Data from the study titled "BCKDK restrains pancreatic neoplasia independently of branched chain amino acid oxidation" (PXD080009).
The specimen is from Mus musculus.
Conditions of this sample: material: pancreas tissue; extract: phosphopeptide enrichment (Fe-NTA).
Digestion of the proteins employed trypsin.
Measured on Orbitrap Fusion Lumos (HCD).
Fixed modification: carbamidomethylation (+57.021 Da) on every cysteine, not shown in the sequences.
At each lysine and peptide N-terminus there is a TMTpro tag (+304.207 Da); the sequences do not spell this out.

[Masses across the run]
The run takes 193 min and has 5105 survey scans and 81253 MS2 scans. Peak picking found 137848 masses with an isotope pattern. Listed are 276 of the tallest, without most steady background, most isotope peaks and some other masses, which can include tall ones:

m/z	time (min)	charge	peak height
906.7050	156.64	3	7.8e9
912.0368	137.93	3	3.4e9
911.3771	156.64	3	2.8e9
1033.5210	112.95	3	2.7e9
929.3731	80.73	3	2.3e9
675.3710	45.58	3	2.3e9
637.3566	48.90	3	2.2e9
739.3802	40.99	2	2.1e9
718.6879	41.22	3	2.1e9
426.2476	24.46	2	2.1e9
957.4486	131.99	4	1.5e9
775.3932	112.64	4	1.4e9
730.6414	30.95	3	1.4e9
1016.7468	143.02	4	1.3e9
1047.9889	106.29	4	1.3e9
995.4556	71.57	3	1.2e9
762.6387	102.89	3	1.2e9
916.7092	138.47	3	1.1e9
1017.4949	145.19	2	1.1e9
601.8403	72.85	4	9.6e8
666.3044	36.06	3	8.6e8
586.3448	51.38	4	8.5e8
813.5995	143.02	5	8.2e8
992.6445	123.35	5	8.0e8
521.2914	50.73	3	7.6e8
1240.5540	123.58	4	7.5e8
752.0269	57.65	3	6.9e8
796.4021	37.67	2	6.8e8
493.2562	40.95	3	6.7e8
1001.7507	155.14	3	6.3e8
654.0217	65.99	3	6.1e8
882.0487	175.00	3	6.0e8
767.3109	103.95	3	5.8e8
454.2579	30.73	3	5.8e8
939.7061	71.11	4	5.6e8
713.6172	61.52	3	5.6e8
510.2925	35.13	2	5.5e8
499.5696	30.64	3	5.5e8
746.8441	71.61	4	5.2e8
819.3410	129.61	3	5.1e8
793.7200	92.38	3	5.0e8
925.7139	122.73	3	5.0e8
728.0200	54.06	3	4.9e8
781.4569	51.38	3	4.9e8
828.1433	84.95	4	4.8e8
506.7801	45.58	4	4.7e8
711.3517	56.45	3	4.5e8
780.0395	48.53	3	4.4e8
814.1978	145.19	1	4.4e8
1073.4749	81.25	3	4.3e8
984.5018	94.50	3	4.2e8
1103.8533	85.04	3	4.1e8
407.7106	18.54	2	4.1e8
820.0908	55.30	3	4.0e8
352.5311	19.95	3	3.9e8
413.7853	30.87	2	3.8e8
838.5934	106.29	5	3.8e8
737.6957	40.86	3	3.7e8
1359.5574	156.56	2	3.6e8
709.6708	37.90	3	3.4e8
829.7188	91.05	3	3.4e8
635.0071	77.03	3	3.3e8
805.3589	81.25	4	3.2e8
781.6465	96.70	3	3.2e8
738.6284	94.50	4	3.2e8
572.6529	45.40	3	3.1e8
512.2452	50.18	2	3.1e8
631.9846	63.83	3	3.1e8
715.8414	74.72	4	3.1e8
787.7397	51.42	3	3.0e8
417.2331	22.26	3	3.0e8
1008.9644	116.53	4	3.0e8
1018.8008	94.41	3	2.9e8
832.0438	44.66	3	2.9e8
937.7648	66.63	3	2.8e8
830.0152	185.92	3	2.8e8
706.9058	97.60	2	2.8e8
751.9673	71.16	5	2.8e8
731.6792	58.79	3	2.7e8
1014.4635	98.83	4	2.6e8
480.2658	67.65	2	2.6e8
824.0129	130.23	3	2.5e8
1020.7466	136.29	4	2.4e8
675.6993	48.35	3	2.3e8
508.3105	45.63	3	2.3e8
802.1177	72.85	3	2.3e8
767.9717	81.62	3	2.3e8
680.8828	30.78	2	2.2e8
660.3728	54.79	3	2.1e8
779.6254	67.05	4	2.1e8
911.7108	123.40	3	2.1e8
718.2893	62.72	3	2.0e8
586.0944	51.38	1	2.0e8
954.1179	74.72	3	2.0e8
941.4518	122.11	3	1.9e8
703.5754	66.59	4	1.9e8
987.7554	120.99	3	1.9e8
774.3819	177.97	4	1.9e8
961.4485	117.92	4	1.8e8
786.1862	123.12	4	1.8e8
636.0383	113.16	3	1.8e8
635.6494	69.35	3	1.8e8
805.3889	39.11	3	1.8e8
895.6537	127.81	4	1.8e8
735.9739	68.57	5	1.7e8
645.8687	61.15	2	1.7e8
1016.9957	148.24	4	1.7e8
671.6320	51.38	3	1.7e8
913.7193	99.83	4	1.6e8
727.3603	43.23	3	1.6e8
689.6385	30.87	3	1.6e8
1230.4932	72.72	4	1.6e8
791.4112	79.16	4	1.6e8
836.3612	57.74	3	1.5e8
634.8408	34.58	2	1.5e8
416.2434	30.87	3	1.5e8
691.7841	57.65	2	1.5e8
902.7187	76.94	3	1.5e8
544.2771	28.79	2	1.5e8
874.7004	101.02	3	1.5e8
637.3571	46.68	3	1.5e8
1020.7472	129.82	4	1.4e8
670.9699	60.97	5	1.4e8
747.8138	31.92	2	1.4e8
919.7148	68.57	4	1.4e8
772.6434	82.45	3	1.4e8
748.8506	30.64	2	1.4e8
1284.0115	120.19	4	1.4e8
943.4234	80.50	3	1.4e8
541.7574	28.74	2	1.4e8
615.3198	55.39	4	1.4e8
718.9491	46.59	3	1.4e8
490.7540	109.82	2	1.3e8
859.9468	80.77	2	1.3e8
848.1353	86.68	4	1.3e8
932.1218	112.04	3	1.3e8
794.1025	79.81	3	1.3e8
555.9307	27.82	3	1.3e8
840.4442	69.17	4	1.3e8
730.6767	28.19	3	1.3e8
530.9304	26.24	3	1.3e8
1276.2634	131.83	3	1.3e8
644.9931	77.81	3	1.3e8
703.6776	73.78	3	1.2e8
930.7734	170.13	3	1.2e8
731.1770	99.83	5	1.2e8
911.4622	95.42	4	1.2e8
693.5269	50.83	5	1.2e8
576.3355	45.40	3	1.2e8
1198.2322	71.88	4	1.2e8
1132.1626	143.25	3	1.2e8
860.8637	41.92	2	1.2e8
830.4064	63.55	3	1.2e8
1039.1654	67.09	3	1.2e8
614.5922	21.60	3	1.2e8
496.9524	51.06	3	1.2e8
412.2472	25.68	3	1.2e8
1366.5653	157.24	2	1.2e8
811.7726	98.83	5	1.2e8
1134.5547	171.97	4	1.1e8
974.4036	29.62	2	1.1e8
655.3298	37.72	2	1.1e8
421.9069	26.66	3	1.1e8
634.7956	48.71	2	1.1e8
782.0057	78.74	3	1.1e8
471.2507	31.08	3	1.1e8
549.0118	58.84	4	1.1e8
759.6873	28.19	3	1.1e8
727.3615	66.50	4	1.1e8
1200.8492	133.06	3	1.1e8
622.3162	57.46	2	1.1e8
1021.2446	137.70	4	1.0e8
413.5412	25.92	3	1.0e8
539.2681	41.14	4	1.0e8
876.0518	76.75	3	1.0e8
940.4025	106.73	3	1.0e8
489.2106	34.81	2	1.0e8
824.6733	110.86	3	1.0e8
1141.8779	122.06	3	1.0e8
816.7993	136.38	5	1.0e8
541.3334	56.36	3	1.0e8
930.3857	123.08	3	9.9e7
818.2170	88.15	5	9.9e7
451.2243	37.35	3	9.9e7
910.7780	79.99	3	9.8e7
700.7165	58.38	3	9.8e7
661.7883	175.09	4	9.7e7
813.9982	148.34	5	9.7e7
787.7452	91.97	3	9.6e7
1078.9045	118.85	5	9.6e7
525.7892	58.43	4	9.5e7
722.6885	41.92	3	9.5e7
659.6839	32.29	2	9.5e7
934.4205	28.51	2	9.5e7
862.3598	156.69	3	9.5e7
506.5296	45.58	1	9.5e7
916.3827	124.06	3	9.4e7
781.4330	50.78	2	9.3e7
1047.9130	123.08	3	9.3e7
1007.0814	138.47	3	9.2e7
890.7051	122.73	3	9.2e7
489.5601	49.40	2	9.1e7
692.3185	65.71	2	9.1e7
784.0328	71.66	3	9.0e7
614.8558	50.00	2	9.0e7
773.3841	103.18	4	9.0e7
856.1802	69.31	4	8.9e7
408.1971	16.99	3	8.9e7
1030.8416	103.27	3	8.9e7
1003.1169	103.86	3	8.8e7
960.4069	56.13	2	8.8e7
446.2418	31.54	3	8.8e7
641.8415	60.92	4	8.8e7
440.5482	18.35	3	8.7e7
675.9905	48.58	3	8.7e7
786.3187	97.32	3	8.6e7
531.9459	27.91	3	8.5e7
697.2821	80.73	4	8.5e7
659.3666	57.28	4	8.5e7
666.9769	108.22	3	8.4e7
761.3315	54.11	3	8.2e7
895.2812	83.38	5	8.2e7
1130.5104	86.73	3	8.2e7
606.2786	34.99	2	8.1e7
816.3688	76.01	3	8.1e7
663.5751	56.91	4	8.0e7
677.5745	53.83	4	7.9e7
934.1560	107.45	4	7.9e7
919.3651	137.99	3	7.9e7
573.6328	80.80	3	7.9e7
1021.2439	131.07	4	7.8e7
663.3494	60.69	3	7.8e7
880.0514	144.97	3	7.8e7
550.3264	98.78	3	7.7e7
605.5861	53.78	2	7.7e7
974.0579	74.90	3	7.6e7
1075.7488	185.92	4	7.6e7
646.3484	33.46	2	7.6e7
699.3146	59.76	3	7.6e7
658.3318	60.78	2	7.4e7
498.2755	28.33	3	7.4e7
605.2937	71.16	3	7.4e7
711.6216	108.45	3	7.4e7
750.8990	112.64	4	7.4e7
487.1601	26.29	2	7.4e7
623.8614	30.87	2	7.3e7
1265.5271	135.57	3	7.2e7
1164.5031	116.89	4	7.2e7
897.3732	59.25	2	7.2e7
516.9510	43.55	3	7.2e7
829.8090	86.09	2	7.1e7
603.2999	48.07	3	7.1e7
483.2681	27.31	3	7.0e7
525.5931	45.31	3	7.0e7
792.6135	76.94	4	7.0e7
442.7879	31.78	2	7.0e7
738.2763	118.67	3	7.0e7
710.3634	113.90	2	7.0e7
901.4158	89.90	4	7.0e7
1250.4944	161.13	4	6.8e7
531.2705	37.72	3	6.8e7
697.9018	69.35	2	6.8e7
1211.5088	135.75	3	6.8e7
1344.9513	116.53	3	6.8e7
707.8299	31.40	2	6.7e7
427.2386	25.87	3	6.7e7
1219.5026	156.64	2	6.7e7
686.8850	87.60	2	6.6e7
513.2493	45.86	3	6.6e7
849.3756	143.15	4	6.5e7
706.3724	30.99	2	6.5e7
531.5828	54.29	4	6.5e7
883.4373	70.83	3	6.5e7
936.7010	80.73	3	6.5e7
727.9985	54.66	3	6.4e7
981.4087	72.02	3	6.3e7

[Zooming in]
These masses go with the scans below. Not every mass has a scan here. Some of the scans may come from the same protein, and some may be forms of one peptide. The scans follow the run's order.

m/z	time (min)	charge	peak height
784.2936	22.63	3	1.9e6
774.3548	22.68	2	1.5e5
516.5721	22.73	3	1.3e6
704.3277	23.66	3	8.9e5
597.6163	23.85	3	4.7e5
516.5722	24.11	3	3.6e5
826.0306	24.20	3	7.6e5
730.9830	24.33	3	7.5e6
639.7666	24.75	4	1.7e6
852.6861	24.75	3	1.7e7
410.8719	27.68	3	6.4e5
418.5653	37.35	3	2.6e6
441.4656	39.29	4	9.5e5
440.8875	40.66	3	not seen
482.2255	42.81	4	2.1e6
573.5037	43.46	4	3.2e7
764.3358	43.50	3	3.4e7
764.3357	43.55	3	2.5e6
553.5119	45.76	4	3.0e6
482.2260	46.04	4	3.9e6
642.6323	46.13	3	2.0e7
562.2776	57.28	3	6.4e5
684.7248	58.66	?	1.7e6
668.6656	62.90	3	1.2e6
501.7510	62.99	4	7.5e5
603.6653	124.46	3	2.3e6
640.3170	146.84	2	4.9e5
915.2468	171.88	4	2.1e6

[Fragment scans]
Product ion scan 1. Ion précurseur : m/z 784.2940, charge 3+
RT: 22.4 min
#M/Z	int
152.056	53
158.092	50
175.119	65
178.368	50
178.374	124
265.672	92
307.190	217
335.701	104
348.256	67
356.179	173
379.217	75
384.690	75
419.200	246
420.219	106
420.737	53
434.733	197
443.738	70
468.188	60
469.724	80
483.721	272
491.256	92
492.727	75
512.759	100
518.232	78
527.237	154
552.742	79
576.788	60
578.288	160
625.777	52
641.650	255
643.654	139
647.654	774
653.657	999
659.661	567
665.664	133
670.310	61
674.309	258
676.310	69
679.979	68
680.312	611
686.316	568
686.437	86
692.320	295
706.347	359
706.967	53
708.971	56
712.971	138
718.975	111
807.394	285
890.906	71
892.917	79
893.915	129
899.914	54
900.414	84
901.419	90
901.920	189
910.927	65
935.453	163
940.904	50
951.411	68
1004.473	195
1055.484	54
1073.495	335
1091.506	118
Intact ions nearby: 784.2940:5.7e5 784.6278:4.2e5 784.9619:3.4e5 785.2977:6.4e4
Interpreted peaks: 175.12 is y1, 420.22 is y4, 491.26 is y5, 578.29 is y6, 706.35 is y8, 807.39 is y9, 935.45 is y10, 158.09 is y1-17, 1004.47 is y11-98, 1091.51 is y12-98, 265.67 is b2-98^2, 356.18 is b3-98^2, 384.69 is b4-98^2, 468.19 is b5-98^2
Call: S[Phospho]RT[Phospho]GS[Phospho]ESS[Phospho]QTGASATSGR (probable) / S[Phospho]RT[Phospho]GSES[Phospho]S[Phospho]QTGASATSGR (outside chance) / S[Phospho]RT[Phospho]GS[Phospho]ES[Phospho]SQTGASATSGR (outside chance)
Localization is not certain.

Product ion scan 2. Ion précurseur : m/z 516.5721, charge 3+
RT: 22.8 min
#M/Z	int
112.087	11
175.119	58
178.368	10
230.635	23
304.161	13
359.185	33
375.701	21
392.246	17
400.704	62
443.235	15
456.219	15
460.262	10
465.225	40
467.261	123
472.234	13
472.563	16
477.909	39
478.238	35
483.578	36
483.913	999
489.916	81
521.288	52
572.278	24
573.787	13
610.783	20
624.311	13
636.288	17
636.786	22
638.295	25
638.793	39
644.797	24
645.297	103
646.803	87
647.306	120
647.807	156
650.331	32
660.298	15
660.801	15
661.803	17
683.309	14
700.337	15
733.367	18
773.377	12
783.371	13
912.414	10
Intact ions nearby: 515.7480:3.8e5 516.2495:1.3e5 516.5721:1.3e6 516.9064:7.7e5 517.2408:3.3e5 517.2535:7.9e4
Interpreted peaks: 175.12 is y1, 304.16 is y2, 460.26 is y3, 230.64 is y3^2, 359.19 is y5^2, 392.25 is b1, 521.29 is b2, 650.33 is b3, 443.24 is y3-17, 572.28 is y4-17, 700.34 is y5-17, 400.70 is y6-98^2, 465.23 is y7-98^2, 733.37 is b4-98, 573.79 is b7-98^2, 483.91 is precursor-98^3, 112.09 is imm. R-17
Call: SEET[Phospho]QERER (secure)

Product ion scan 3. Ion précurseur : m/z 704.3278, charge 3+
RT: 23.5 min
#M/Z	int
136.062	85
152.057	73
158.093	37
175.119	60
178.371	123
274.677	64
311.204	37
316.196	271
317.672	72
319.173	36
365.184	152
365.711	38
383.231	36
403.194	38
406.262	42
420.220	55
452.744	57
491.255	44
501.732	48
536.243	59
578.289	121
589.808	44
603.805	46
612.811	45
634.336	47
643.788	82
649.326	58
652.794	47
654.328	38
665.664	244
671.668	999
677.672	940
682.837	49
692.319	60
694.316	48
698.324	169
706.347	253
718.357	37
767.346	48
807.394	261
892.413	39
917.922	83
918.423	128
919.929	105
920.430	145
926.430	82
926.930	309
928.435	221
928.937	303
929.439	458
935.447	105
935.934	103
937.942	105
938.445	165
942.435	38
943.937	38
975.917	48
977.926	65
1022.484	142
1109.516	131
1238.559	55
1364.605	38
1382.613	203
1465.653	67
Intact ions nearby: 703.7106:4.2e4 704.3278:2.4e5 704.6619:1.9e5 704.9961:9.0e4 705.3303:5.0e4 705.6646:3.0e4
Compared with scan 1, the neutral mass is about 239.90 Da lighter. Recurring here: that scan's y1, y4, y5, y6, y8, y9 and y10.
Interpreted peaks: 175.12 is y1, 319.17 is y3, 420.22 is y4, 491.26 is y5, 578.29 is y6, 649.33 is y7, 706.35 is y8, 807.39 is y9, 935.45 is y10, 1022.48 is y11, 1109.52 is y12, 1238.56 is y13, 1382.61 is y15, 274.68 is b2^2, 365.18 is b3^2, 501.73 is b6^2, 652.79 is b9^2, 767.35 is b12^2, 158.09 is y1-17, 403.19 is y4-17, 918.42 is y10-17, 1364.61 is y15-18, 1465.65 is y16-98, 316.20 is b3-98^2, 452.74 is b6-98^2, 536.24 is b7-18^2, 603.81 is b9-98^2, 643.79 is b9-18^2, 654.33 is b10-98^2, 694.32 is b10-18^2, 682.84 is b11-98^2, 718.36 is b12-98^2, 671.67 is precursor-98^3, 698.32 is precursor-18^3
Call: SRT[Phospho]GSESSQTGASATSGR (favoured) / S[Phospho]RTGSESSQTGASATSGR (outside chance) / SRTGS[Phospho]ESSQTGASATSGR (outside chance)
Localization is not certain.

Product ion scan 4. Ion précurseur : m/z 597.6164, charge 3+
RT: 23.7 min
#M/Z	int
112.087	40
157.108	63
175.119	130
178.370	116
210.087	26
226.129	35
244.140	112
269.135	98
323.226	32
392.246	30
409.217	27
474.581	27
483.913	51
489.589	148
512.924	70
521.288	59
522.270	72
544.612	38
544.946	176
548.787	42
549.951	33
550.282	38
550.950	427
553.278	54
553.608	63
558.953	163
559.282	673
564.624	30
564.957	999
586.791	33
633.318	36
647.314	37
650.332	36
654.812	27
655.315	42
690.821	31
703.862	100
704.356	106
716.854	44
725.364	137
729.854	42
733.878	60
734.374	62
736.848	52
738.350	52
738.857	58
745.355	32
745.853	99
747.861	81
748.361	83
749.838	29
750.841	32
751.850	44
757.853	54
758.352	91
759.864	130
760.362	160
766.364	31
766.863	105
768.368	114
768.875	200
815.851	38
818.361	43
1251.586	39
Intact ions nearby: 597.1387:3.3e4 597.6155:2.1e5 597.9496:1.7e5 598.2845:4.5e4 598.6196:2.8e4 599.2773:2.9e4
Compared with scan 2, this peptide measures about 243.13 Da heavier. Shared peaks include that scan's b1, b2, b3 and y1.
Interpreted peaks: 175.12 is y1, 392.25 is b1, 521.29 is b2, 650.33 is b3, 647.31 is b8^2, 725.36 is b9^2, 157.11 is y1-18, 244.14 is y2-98, 522.27 is y8-98^2, 586.79 is y9-98^2, 716.85 is b9-17^2, 564.96 is precursor-98^3, 112.09 is imm. R-17
Call: SEETQERERS[Phospho]R (secure)

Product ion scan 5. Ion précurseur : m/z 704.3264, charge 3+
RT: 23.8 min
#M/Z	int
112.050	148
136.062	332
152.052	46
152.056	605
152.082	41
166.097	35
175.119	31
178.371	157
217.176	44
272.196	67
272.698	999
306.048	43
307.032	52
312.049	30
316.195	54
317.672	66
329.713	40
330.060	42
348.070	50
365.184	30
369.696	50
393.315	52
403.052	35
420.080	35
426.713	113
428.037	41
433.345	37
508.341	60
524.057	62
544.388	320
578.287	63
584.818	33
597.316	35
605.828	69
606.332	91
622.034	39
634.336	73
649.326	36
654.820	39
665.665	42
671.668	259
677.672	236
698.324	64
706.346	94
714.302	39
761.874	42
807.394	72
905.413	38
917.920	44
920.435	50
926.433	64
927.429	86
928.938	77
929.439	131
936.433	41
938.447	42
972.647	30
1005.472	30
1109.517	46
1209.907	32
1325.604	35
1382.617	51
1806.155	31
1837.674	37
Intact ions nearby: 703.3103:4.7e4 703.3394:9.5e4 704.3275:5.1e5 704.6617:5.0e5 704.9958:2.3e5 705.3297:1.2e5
Against scan 1, this peptide measures about 239.90 Da lighter. The peaks in common include scan 1's y1, y6, y8 and y9.
Interpreted peaks: 175.12 is y1, 578.29 is y6, 649.33 is y7, 706.35 is y8, 807.39 is y9, 1109.52 is y12, 1325.60 is y14, 1382.62 is y15, 365.18 is b3^2, 316.20 is b3-98^2, 761.87 is b13-98^2, 671.67 is precursor-98^3, 698.32 is precursor-18^3
Call: S[Phospho]RTGSESSQTGASATSGR (favoured) / SRT[Phospho]GSESSQTGASATSGR (outside chance)
Localization is not certain.

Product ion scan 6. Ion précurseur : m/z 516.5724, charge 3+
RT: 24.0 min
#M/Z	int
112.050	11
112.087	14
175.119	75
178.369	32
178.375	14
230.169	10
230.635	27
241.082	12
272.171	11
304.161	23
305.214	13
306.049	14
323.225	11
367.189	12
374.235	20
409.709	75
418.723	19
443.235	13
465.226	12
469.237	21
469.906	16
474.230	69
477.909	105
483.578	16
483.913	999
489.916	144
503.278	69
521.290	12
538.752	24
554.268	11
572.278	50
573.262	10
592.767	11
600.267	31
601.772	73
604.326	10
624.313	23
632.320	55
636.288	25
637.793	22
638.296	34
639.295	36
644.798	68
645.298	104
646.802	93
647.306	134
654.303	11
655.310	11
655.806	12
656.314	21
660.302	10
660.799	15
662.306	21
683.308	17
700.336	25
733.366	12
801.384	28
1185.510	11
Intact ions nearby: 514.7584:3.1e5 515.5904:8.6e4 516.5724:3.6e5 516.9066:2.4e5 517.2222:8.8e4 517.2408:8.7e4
Same precursor as scan 2. A modification may sit on another residue here, which would move the fragments between the two sites. The peaks in common include scan 2's y1, y2 and y3^2.
Interpreted peaks: 175.12 is y1, 304.16 is y2, 230.64 is y3^2, 409.71 is y6^2, 474.23 is y7^2, 538.75 is y8^2, 443.24 is y3-17, 572.28 is y4-17, 700.34 is y5-17, 801.38 is y6-17, 465.23 is y7-18^2, 503.28 is b2-98, 632.32 is b3-98, 733.37 is b4-98, 573.26 is a2, 483.91 is precursor-98^3, 112.09 is imm. R-17, 305.21 is whole tag
Call: S[Phospho]EETQERER (secure)

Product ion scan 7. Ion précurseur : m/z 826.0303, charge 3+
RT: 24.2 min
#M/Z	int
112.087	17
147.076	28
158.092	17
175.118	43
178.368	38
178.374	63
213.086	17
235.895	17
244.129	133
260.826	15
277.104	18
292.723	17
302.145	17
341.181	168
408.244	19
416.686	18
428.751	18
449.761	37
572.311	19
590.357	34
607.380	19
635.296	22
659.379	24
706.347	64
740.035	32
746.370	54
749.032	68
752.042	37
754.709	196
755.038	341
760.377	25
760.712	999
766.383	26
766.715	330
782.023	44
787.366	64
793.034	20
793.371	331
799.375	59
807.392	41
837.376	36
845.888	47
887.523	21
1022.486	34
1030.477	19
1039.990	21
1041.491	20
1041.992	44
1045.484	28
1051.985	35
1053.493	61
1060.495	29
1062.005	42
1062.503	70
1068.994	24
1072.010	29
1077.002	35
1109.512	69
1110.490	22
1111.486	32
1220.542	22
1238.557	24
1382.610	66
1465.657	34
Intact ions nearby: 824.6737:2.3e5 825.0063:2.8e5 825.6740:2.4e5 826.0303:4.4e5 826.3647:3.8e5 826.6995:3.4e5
Against scan 1, this peptide measures about 125.21 Da heavier. Recurring here: that scan's y1, y8 and y9.
Interpreted peaks: 175.12 is y1, 706.35 is y8, 807.39 is y9, 1022.49 is y11, 1109.51 is y12, 1238.56 is y13, 1382.61 is y15, 590.36 is b2, 158.09 is y1-17, 302.15 is y3-17, 1220.54 is y13-18, 1465.66 is y16-98, 659.38 is b3-98, 408.24 is b4-98^2, 635.30 is b8-98^2, 1030.48 is b17-98^2, 793.37 is precursor-98^3, 112.09 is imm. R-17
Call: ERS[Phospho]RT[Phospho]GSESSQTGASATSGR (uncertain) / ERS[Phospho]RTGS[Phospho]ESSQTGASATSGR (outside chance)
Localization is not certain.

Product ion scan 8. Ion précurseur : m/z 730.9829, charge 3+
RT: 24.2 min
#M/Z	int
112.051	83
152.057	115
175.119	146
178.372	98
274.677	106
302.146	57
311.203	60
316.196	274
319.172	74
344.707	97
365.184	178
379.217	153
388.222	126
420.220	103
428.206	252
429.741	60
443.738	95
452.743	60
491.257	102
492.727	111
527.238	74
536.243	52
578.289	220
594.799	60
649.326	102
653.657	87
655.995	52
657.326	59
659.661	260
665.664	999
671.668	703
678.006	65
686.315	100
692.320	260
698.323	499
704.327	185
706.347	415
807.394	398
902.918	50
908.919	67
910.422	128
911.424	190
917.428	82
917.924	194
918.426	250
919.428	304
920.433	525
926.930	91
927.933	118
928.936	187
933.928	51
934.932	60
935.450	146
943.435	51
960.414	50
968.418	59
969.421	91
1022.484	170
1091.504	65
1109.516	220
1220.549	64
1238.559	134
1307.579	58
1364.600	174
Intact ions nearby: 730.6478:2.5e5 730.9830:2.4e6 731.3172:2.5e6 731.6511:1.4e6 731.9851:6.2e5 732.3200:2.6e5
Relative to scan 1, this peptide measures about 159.93 Da lighter. Shared peaks include scan 1's y1, y4, y5, y6, y8, y9 and y10.
Interpreted peaks: 175.12 is y1, 319.17 is y3, 420.22 is y4, 491.26 is y5, 578.29 is y6, 649.33 is y7, 706.35 is y8, 807.39 is y9, 935.45 is y10, 1022.48 is y11, 1109.52 is y12, 1238.56 is y13, 274.68 is b2^2, 365.18 is b3^2, 302.15 is y3-17, 918.43 is y10-17, 1091.50 is y12-18, 1220.55 is y13-18, 1307.58 is y14-98, 1364.60 is y15-98, 316.20 is b3-98^2, 344.71 is b4-98^2, 428.21 is b5-98^2, 492.73 is b6-98^2, 536.24 is b7-98^2, 698.32 is precursor-98^3
Call: SRT[Phospho]GS[Phospho]ESSQTGASATSGR (uncertain) / S[Phospho]RTGS[Phospho]ESSQTGASATSGR (uncertain)
Localization is not certain.

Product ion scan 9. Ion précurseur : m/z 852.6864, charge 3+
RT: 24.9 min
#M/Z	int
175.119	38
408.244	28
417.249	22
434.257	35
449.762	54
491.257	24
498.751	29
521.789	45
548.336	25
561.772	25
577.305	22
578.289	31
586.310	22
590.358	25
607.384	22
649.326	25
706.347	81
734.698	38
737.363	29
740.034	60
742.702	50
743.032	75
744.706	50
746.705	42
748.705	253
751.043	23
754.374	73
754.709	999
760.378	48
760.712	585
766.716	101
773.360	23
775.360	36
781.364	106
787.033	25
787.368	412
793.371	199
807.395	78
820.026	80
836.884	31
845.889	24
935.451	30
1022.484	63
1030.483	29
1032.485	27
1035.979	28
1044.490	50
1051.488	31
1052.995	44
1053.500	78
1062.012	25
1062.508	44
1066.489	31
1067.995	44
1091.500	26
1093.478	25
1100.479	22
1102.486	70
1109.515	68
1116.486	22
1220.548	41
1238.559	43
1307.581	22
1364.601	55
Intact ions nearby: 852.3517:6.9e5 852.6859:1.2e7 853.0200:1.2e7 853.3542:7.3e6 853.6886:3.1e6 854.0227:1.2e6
Compared with scan 1, this peptide measures about 205.18 Da heavier. The peaks in common include scan 1's y1, y5, y6, y8, y9 and y10.
Interpreted peaks: 175.12 is y1, 491.26 is y5, 578.29 is y6, 649.33 is y7, 706.35 is y8, 807.40 is y9, 935.45 is y10, 1022.48 is y11, 1109.52 is y12, 1238.56 is y13, 434.26 is b1, 590.36 is b2, 1091.50 is y12-18, 1220.55 is y13-18, 1307.58 is y14-98, 1364.60 is y15-98, 408.24 is b4-98^2, 498.75 is b5-98^2, 820.03 is precursor-98^3
Call: ERS[Phospho]RT[Phospho]GS[Phospho]ESSQTGASATSGR (probable)

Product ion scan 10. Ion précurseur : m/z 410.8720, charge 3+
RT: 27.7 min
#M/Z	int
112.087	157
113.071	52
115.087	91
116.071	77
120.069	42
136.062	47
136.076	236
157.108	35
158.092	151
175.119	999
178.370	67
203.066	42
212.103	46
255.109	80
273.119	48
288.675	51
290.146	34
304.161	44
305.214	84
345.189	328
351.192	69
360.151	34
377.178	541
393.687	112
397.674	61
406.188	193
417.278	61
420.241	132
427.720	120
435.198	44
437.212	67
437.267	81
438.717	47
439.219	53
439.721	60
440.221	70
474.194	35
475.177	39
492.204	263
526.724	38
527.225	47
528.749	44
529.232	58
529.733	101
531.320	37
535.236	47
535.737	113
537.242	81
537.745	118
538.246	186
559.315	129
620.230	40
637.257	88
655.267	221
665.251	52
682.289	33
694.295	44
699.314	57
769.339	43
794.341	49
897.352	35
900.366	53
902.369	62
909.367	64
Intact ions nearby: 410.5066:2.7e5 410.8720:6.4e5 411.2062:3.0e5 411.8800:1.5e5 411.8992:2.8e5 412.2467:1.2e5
Interpreted peaks: 175.12 is y1, 290.15 is y2, 377.18 is y3, 492.20 is y4, 655.27 is y5, 406.19 is y6^2, 420.24 is b1, 288.68 is b2^2, 427.72 is b4^2, 528.75 is b6^2, 157.11 is y1-18, 158.09 is y1-17, 273.12 is y2-17, 360.15 is y3-17, 474.19 is y4-18, 475.18 is y4-17, 637.26 is y5-18, 794.34 is y6-17, 397.67 is y6-17^2, 559.32 is b2-17, 203.07 is internal DS, 435.20 is internal RYD, 112.09 is imm. R-17, 136.08 is imm. Y, 305.21 is whole tag
Call: DRYDSDR (secure)

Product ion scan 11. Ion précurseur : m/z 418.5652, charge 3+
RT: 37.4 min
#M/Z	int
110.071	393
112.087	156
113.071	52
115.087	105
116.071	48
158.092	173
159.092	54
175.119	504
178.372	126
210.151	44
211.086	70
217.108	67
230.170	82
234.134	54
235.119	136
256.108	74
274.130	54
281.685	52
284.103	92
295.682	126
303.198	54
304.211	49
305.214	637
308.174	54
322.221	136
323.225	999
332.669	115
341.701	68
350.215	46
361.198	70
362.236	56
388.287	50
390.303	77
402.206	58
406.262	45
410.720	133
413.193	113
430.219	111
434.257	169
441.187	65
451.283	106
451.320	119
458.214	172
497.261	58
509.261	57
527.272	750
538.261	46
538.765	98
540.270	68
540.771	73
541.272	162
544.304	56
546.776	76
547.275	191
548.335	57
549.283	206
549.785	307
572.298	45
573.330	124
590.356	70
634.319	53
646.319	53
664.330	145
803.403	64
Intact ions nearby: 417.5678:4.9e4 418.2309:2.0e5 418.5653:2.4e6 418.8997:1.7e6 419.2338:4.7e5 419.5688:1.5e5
Interpreted peaks: 175.12 is y1, 361.20 is y2, 430.22 is y3, 527.27 is y4, 664.33 is y5, 332.67 is y5^2, 410.72 is y6^2, 434.26 is b1, 590.36 is b2, 295.68 is b2^2, 158.09 is y1-17, 413.19 is y3-17, 509.26 is y4-18, 646.32 is y5-18, 803.40 is y6-17, 402.21 is y6-17^2, 573.33 is b2-17, 406.26 is a1, 110.07 is imm. H, 112.09 is imm. R-17, 159.09 is imm. W, 305.21 is whole tag
Call: ERHPS[Dehydrated]WR (probable)

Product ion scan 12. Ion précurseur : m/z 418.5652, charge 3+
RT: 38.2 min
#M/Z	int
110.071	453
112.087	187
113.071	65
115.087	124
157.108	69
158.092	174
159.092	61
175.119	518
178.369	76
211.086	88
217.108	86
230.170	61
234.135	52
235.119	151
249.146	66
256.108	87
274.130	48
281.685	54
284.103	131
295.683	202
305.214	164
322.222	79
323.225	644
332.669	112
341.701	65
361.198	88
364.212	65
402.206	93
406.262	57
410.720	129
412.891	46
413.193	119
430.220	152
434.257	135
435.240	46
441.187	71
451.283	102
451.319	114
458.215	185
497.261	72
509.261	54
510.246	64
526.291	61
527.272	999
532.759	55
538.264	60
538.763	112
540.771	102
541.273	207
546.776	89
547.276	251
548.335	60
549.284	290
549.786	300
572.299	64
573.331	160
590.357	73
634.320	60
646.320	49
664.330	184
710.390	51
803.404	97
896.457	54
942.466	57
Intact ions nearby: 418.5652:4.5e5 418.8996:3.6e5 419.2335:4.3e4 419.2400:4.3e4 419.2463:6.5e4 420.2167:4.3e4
The same precursor as scan 11. The peaks in common include scan 11's b2^2, y1, y2, y3, y4, y5, y5^2 and y6^2.
Interpreted peaks: 175.12 is y1, 361.20 is y2, 430.22 is y3, 527.27 is y4, 664.33 is y5, 332.67 is y5^2, 410.72 is y6^2, 434.26 is b1, 590.36 is b2, 295.68 is b2^2, 364.21 is b3^2, 157.11 is y1-18, 158.09 is y1-17, 413.19 is y3-17, 509.26 is y4-18, 510.25 is y4-17, 646.32 is y5-18, 803.40 is y6-17, 402.21 is y6-17^2, 573.33 is b2-17, 710.39 is b3-17, 406.26 is a1, 412.89 is precursor-17^3, 235.12 is internal HP, 256.11 is internal S[Dehydrated]W, 110.07 is imm. H, 112.09 is imm. R-17, 159.09 is imm. W, 305.21 is whole tag
Call: ERHPS[Dehydrated]WR (probable)

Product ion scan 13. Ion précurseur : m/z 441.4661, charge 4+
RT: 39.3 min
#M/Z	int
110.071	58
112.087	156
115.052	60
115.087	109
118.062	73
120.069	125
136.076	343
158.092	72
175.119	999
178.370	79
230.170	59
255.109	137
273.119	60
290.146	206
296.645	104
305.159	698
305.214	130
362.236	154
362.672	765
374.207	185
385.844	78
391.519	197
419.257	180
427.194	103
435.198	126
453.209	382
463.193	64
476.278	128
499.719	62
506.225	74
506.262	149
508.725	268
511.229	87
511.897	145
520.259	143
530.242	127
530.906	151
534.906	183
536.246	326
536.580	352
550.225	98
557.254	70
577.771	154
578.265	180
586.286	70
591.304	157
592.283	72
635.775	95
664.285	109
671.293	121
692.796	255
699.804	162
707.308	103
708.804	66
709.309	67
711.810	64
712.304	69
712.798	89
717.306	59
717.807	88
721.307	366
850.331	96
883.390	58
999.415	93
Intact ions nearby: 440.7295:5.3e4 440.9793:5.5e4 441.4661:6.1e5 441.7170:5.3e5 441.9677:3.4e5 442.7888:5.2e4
Interpreted peaks: 175.12 is y1, 290.15 is y2, 453.21 is y3, 305.16 is y4^2, 362.67 is y5^2, 427.19 is y6^2, 508.73 is y7^2, 391.52 is y8^3, 362.24 is b1, 419.26 is b2, 476.28 is b3, 591.30 is b4, 374.21 is b5^2, 520.26 is b7^2, 577.77 is b8^2, 158.09 is y1-17, 273.12 is y2-17, 435.20 is y3-18, 592.28 is y4-17, 296.65 is y4-17^2, 707.31 is y5-17, 999.42 is y7-17, 499.72 is y7-18^2, 578.27 is y8-17^2, 635.78 is y9-17^2, 664.29 is y10-17^2, 692.80 is y11-17^2, 550.23 is internal DRYD, 112.09 is imm. R-17, 136.08 is imm. Y, 305.21 is whole tag
Call: GGGDRYEDRYDR (secure)

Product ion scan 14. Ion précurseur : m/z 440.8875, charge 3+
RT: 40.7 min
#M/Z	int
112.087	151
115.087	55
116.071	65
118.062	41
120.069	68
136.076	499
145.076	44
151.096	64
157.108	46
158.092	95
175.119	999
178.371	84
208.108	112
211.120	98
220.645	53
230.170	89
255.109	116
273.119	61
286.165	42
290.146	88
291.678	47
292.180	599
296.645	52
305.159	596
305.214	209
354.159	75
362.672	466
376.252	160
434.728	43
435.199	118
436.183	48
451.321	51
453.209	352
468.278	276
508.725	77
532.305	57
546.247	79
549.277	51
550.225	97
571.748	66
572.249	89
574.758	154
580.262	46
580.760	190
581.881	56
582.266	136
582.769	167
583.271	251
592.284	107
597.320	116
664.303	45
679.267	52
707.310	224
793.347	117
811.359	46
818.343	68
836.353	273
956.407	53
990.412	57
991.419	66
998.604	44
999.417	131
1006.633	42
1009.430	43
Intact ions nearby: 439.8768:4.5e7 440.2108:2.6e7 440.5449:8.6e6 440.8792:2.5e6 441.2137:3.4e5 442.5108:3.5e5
Compared with scan 13, the neutral mass is about 442.19 Da lighter. Shared peaks include scan 13's y1, y2, y3, y4^2 and y5^2.
Interpreted peaks: 175.12 is y1, 290.15 is y2, 453.21 is y3, 305.16 is y4^2, 362.67 is y5^2, 468.28 is b1, 597.32 is b2, 434.73 is b4^2, 157.11 is y1-18, 158.09 is y1-17, 273.12 is y2-17, 435.20 is y3-18, 436.18 is y3-17, 592.28 is y4-17, 296.65 is y4-17^2, 707.31 is y5-17, 354.16 is y5-17^2, 836.35 is y6-17, 550.23 is internal DRYD, 112.09 is imm. R-17, 136.08 is imm. Y, 305.21 is whole tag
Call: YEDRYDR (secure)

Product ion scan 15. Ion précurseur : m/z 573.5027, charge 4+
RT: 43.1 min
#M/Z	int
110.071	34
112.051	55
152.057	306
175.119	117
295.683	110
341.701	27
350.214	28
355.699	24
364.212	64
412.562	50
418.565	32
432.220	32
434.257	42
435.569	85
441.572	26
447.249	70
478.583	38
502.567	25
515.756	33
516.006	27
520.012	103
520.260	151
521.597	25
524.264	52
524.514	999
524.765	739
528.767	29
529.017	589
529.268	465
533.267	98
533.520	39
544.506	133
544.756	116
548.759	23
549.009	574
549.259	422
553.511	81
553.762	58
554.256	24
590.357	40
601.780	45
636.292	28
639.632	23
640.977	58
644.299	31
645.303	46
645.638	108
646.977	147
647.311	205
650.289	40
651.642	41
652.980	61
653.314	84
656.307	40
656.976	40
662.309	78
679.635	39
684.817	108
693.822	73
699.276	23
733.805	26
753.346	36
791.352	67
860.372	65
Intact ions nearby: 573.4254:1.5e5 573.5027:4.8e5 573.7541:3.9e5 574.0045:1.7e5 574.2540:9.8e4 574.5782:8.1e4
Against scan 11, this peptide measures about 1037.31 Da heavier. The peaks in common include that scan's b1, b2, b2^2 and y1.
Interpreted peaks: 175.12 is y1, 432.22 is y3, 533.27 is y4, 662.31 is y5, 791.35 is y6, 434.26 is b1, 590.36 is b2, 295.68 is b2^2, 364.21 is b3^2, 644.30 is y5-18, 860.37 is y7-98, 601.78 is y9-98^2, 733.81 is y11-98^2, 355.70 is b3-17^2, 447.25 is b5-98^2, 549.01 is precursor-98^4, 110.07 is imm. H, 549.26 is precursor-98^4 13C
Call: ERHPS[Phospho]WRS[Phospho]EETQER (secure)

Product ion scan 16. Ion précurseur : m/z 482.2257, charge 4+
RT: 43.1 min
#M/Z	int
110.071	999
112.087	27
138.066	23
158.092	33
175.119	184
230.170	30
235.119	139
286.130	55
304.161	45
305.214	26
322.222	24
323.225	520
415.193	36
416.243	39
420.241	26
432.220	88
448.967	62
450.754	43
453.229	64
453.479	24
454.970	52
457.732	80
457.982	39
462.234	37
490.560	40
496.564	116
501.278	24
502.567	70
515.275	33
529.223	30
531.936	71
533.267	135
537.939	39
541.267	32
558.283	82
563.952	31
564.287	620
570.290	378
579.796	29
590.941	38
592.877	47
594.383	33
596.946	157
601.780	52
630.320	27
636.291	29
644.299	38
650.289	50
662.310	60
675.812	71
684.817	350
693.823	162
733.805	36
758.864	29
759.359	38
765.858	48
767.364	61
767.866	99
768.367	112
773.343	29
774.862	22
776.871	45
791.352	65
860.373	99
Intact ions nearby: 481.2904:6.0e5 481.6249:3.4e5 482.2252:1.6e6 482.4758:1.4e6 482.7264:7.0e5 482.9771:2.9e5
Compared with scan 15, this peptide measures about 365.11 Da lighter. Recurring here: that scan's y1, y3, y4, y5 and y6.
Interpreted peaks: 175.12 is y1, 304.16 is y2, 432.22 is y3, 533.27 is y4, 662.31 is y5, 791.35 is y6, 158.09 is y1-17, 415.19 is y3-17, 644.30 is y5-18, 773.34 is y6-18, 860.37 is y7-98, 601.78 is y9-98^2, 693.82 is y11-98^2, 733.81 is y11-18^2, 457.73 is precursor-98^4, 110.07 is imm. H, 112.09 is imm. R-17, 305.21 is whole tag, 457.98 is precursor-98^4 13C
Call: HPSWRS[Phospho]EETQER (probable) / HPS[Phospho]WRSEETQER (outside chance)
Localization is not certain.

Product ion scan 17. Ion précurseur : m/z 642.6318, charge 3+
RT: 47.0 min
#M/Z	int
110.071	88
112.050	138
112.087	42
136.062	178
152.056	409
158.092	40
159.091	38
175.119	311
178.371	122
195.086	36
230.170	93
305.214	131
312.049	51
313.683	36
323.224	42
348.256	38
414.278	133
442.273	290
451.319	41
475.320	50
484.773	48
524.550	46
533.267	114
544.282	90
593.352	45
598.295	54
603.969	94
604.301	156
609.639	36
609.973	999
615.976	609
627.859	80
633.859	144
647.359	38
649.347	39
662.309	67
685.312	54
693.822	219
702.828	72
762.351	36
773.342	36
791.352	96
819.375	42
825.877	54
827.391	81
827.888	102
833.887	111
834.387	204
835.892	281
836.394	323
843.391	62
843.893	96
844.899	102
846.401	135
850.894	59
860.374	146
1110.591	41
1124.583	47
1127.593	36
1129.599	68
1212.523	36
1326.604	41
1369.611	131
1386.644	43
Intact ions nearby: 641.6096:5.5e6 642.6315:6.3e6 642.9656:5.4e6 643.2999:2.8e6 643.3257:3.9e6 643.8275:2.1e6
The same neutral mass as scan 16, in a different charge state, but 4 min later. The peaks in common include that scan's y1, y4, y5 and y6.
Interpreted peaks: 175.12 is y1, 533.27 is y4, 662.31 is y5, 791.35 is y6, 442.27 is b1, 313.68 is b3^2, 484.77 is b5^2, 158.09 is y1-17, 773.34 is y6-18, 860.37 is y7-98, 1386.64 is y11-98, 693.82 is y11-98^2, 414.28 is a1, 609.97 is precursor-98^3, 110.07 is imm. H, 112.09 is imm. R-17, 159.09 is imm. W, 305.21 is whole tag
Call: HPSWRS[Phospho]EETQER (secure)

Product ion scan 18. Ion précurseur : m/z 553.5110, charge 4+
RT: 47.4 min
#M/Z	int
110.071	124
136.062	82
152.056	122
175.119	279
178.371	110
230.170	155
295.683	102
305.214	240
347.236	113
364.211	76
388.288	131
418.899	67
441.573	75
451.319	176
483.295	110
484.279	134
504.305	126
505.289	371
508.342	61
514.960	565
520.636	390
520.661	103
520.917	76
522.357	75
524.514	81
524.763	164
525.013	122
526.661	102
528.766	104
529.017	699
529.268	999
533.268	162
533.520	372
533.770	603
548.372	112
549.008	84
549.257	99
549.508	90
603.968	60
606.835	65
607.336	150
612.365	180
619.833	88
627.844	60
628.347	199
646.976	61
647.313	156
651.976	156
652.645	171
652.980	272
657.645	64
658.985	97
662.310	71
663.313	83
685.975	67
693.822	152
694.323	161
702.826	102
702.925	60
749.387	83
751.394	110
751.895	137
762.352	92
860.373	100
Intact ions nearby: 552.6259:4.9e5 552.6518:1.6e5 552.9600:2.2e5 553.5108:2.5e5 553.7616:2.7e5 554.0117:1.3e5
Compared with scan 15, this peptide measures about 79.97 Da lighter. Recurring here: scan 15's b2^2, b3^2, y1, y4 and y5.
Interpreted peaks: 175.12 is y1, 533.27 is y4, 662.31 is y5, 295.68 is b2^2, 364.21 is b3^2, 860.37 is y7-98, 693.82 is y11-98^2, 762.35 is y12-98^2, 529.02 is precursor-98^4, 549.01 is precursor-18^4, 549.26 is precursor-17^4, 110.07 is imm. H, 305.21 is whole tag, 529.27 is precursor-98^4 13C, 549.51 is precursor-17^4 13C, 694.32 is y11-98^2 13C
Call: ERHPSWRS[Phospho]EETQER (uncertain) / ERHPS[Phospho]WRSEETQER (outside chance)
Localization is not certain.

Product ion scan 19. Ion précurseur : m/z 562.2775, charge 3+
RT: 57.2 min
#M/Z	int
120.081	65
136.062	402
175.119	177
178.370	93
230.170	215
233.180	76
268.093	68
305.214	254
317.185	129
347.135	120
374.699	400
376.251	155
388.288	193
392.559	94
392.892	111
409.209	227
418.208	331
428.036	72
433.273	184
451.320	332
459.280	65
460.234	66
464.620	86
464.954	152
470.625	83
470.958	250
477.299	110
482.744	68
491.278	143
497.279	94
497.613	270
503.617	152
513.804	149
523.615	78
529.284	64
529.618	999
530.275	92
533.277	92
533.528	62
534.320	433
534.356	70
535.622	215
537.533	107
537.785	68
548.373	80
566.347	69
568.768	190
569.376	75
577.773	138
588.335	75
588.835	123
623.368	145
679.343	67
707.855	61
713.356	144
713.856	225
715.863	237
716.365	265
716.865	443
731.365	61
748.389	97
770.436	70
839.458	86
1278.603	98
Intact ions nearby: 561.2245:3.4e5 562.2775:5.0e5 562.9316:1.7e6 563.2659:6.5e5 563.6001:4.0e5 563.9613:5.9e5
Interpreted peaks: 451.32 is y1, 566.35 is y2, 623.37 is y3, 770.44 is y4, 317.19 is b3^2, 748.39 is b4, 374.70 is b4^2, 839.46 is y5-98, 731.37 is b4-17, 409.21 is b5-98^2, 482.74 is b6-98^2, 568.77 is b8-98^2, 529.62 is precursor-98^3, 120.08 is imm. F, 305.21 is whole tag
Call: RGDDS[Phospho]FGDK (secure)

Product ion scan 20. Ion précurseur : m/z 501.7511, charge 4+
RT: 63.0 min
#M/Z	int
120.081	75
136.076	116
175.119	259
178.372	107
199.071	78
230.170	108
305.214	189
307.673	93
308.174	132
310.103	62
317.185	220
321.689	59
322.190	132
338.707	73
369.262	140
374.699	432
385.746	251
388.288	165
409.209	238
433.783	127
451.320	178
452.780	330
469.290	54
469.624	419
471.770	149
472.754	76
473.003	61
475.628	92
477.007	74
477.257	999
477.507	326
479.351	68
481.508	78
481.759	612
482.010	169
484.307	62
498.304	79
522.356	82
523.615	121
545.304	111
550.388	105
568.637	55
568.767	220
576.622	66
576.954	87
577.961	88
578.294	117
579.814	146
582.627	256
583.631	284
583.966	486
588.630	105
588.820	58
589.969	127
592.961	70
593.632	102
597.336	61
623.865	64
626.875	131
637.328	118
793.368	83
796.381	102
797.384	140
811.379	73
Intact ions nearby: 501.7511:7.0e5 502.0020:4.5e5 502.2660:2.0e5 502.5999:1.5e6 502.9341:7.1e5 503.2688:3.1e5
Interpreted peaks: 175.12 is y1, 385.75 is y3^2, 471.77 is y5^2, 545.30 is y6^2, 317.19 is b3^2, 374.70 is b4^2, 579.81 is y7-98^2, 637.33 is y8-98^2, 409.21 is b5-98^2, 568.77 is b8-98^2, 477.26 is precursor-98^4, 120.08 is imm. F, 136.08 is imm. Y, 305.21 is whole tag, 477.51 is precursor-98^4 13C
Call: RGDDS[Phospho]FGDKYR (secure)

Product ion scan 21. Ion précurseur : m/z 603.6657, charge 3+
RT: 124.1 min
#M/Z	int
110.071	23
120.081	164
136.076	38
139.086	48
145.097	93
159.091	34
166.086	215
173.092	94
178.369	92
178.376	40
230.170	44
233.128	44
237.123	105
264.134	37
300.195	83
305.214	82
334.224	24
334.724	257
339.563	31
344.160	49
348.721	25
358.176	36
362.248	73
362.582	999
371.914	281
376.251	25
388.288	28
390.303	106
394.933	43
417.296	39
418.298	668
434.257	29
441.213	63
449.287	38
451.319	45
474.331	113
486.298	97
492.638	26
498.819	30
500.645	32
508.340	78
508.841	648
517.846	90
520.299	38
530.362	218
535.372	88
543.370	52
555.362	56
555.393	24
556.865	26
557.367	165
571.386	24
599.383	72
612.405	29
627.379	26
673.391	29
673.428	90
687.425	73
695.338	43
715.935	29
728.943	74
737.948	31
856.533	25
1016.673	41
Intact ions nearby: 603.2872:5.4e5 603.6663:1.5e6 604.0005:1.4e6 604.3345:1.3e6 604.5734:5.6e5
Interpreted peaks: 166.09 is y1, 237.12 is y2, 695.34 is y6, 418.30 is b1, 474.33 is b3^2, 1016.67 is b4-98, 508.84 is b4-98^2, 557.37 is b5-98^2, 687.43 is b7-98^2, 737.95 is b8-98^2, 390.30 is a1, 358.18 is internal PPY, 120.08 is imm. F, 136.08 is imm. Y, 305.21 is whole tag
Call: LPKS[Phospho]PPYTAF (secure)

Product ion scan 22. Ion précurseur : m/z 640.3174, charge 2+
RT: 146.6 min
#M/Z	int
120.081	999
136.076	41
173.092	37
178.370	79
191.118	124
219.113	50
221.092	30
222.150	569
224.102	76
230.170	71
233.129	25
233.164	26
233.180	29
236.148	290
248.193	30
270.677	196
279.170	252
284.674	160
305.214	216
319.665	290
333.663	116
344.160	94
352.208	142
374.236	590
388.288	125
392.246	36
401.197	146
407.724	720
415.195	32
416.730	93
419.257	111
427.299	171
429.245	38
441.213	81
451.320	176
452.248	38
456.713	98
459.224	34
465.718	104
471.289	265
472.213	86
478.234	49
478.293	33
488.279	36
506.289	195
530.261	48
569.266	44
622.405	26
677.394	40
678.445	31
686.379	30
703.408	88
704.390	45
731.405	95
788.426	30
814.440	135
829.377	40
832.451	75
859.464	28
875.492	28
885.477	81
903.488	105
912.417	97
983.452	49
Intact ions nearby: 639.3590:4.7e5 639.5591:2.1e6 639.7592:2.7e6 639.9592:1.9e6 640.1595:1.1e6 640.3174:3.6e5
Interpreted peaks: 279.17 is y2, 472.21 is b1, 569.27 is b2, 829.38 is b4, 471.29 is b2-98, 731.41 is b4-98, 832.45 is b5-98, 912.42 is b5-18, 903.49 is b6-98, 983.45 is b6-18, 459.22 is internal PPYT, 530.26 is internal PPYTA, 120.08 is imm. F, 136.08 is imm. Y, 305.21 is whole tag
Call: S[Phospho]PPYTAFL (secure)

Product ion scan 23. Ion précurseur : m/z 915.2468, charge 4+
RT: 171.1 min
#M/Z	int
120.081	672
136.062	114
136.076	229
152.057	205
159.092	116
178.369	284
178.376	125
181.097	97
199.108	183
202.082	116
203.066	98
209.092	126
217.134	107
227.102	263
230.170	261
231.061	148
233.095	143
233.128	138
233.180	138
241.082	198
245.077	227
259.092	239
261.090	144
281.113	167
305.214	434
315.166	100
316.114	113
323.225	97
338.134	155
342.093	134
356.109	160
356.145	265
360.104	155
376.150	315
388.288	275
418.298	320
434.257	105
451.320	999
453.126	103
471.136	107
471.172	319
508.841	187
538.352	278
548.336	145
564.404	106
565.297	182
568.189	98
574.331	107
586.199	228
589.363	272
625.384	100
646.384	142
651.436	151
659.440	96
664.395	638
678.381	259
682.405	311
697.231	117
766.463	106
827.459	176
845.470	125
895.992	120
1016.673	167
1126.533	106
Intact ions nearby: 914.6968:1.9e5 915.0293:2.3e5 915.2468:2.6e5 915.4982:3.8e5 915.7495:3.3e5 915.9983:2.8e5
Interpreted peaks: 451.32 is y1, 564.40 is y2, 651.44 is y3, 766.46 is y4, 418.30 is b1, 895.99 is b10^2, 1016.67 is b4-98, 508.84 is b4-98^2, 376.15 is internal PYD, 120.08 is imm. F, 136.08 is imm. Y, 305.21 is whole tag
Call: LPKS[Phospho]PPYTAFLGNLPYDVTEDSIK (probable)

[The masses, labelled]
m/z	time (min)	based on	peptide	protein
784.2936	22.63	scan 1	S[Phospho]RT[Phospho]GS[Phospho]ESS[Phospho]QTGASATSGR (site uncertain)	Eif4b
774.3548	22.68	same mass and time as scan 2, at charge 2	SEET[Phospho]QERER	Eif4b
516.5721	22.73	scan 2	SEET[Phospho]QERER	Eif4b
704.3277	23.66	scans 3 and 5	SRT[Phospho]GSESSQTGASATSGR (site uncertain)	Eif4b
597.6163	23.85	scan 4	SEETQERERS[Phospho]R	Eif4b
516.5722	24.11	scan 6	S[Phospho]EETQERER	Eif4b
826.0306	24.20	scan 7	ERS[Phospho]RT[Phospho]GSESSQTGASATSGR (site uncertain)	Eif4b
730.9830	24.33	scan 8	SRT[Phospho]GS[Phospho]ESSQTGASATSGR (site uncertain)	Eif4b
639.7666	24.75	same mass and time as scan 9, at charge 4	ERS[Phospho]RT[Phospho]GS[Phospho]ESSQTGASATSGR	Eif4b
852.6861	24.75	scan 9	ERS[Phospho]RT[Phospho]GS[Phospho]ESSQTGASATSGR	Eif4b
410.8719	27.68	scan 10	DRYDSDR	Eif4b
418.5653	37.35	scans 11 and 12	ERHPS[Dehydrated]WR	Eif4b
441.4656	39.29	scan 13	GGGDRYEDRYDR	Eif4b
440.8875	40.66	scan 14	YEDRYDR	Eif4b
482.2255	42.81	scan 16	HPSWRS[Phospho]EETQER (site uncertain)	Eif4b
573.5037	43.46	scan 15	ERHPS[Phospho]WRS[Phospho]EETQER	Eif4b
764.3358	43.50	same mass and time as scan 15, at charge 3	ERHPS[Phospho]WRS[Phospho]EETQER	Eif4b
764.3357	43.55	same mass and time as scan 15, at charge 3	ERHPS[Phospho]WRS[Phospho]EETQER	Eif4b
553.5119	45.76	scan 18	ERHPSWRS[Phospho]EETQER (site uncertain)	Eif4b
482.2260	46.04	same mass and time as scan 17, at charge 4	HPSWRS[Phospho]EETQER	Eif4b
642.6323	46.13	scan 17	HPSWRS[Phospho]EETQER	Eif4b
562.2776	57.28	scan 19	RGDDS[Phospho]FGDK	Eif4b
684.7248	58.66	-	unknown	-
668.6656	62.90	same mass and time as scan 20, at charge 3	RGDDS[Phospho]FGDKYR	Eif4b
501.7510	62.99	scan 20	RGDDS[Phospho]FGDKYR	Eif4b
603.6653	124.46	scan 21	LPKS[Phospho]PPYTAF	Eif4b
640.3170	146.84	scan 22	S[Phospho]PPYTAFL	Eif4b
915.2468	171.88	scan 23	LPKS[Phospho]PPYTAFLGNLPYDVTEDSIK	Eif4b

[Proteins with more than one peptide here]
- Scans 1, 2, 3, 4, 5, 6, 7, 8, 9, 10, 11, 12, 13, 14, 15, 16, 17, 18, 19, 20, 21, 22 and 23: 15 peptides of Eukaryotic translation initiation factor 4B (Eif4b, Q8BGD9). These scans cover residues 90-113, 215-232, 293-304 and 402-435 of its 611 residues.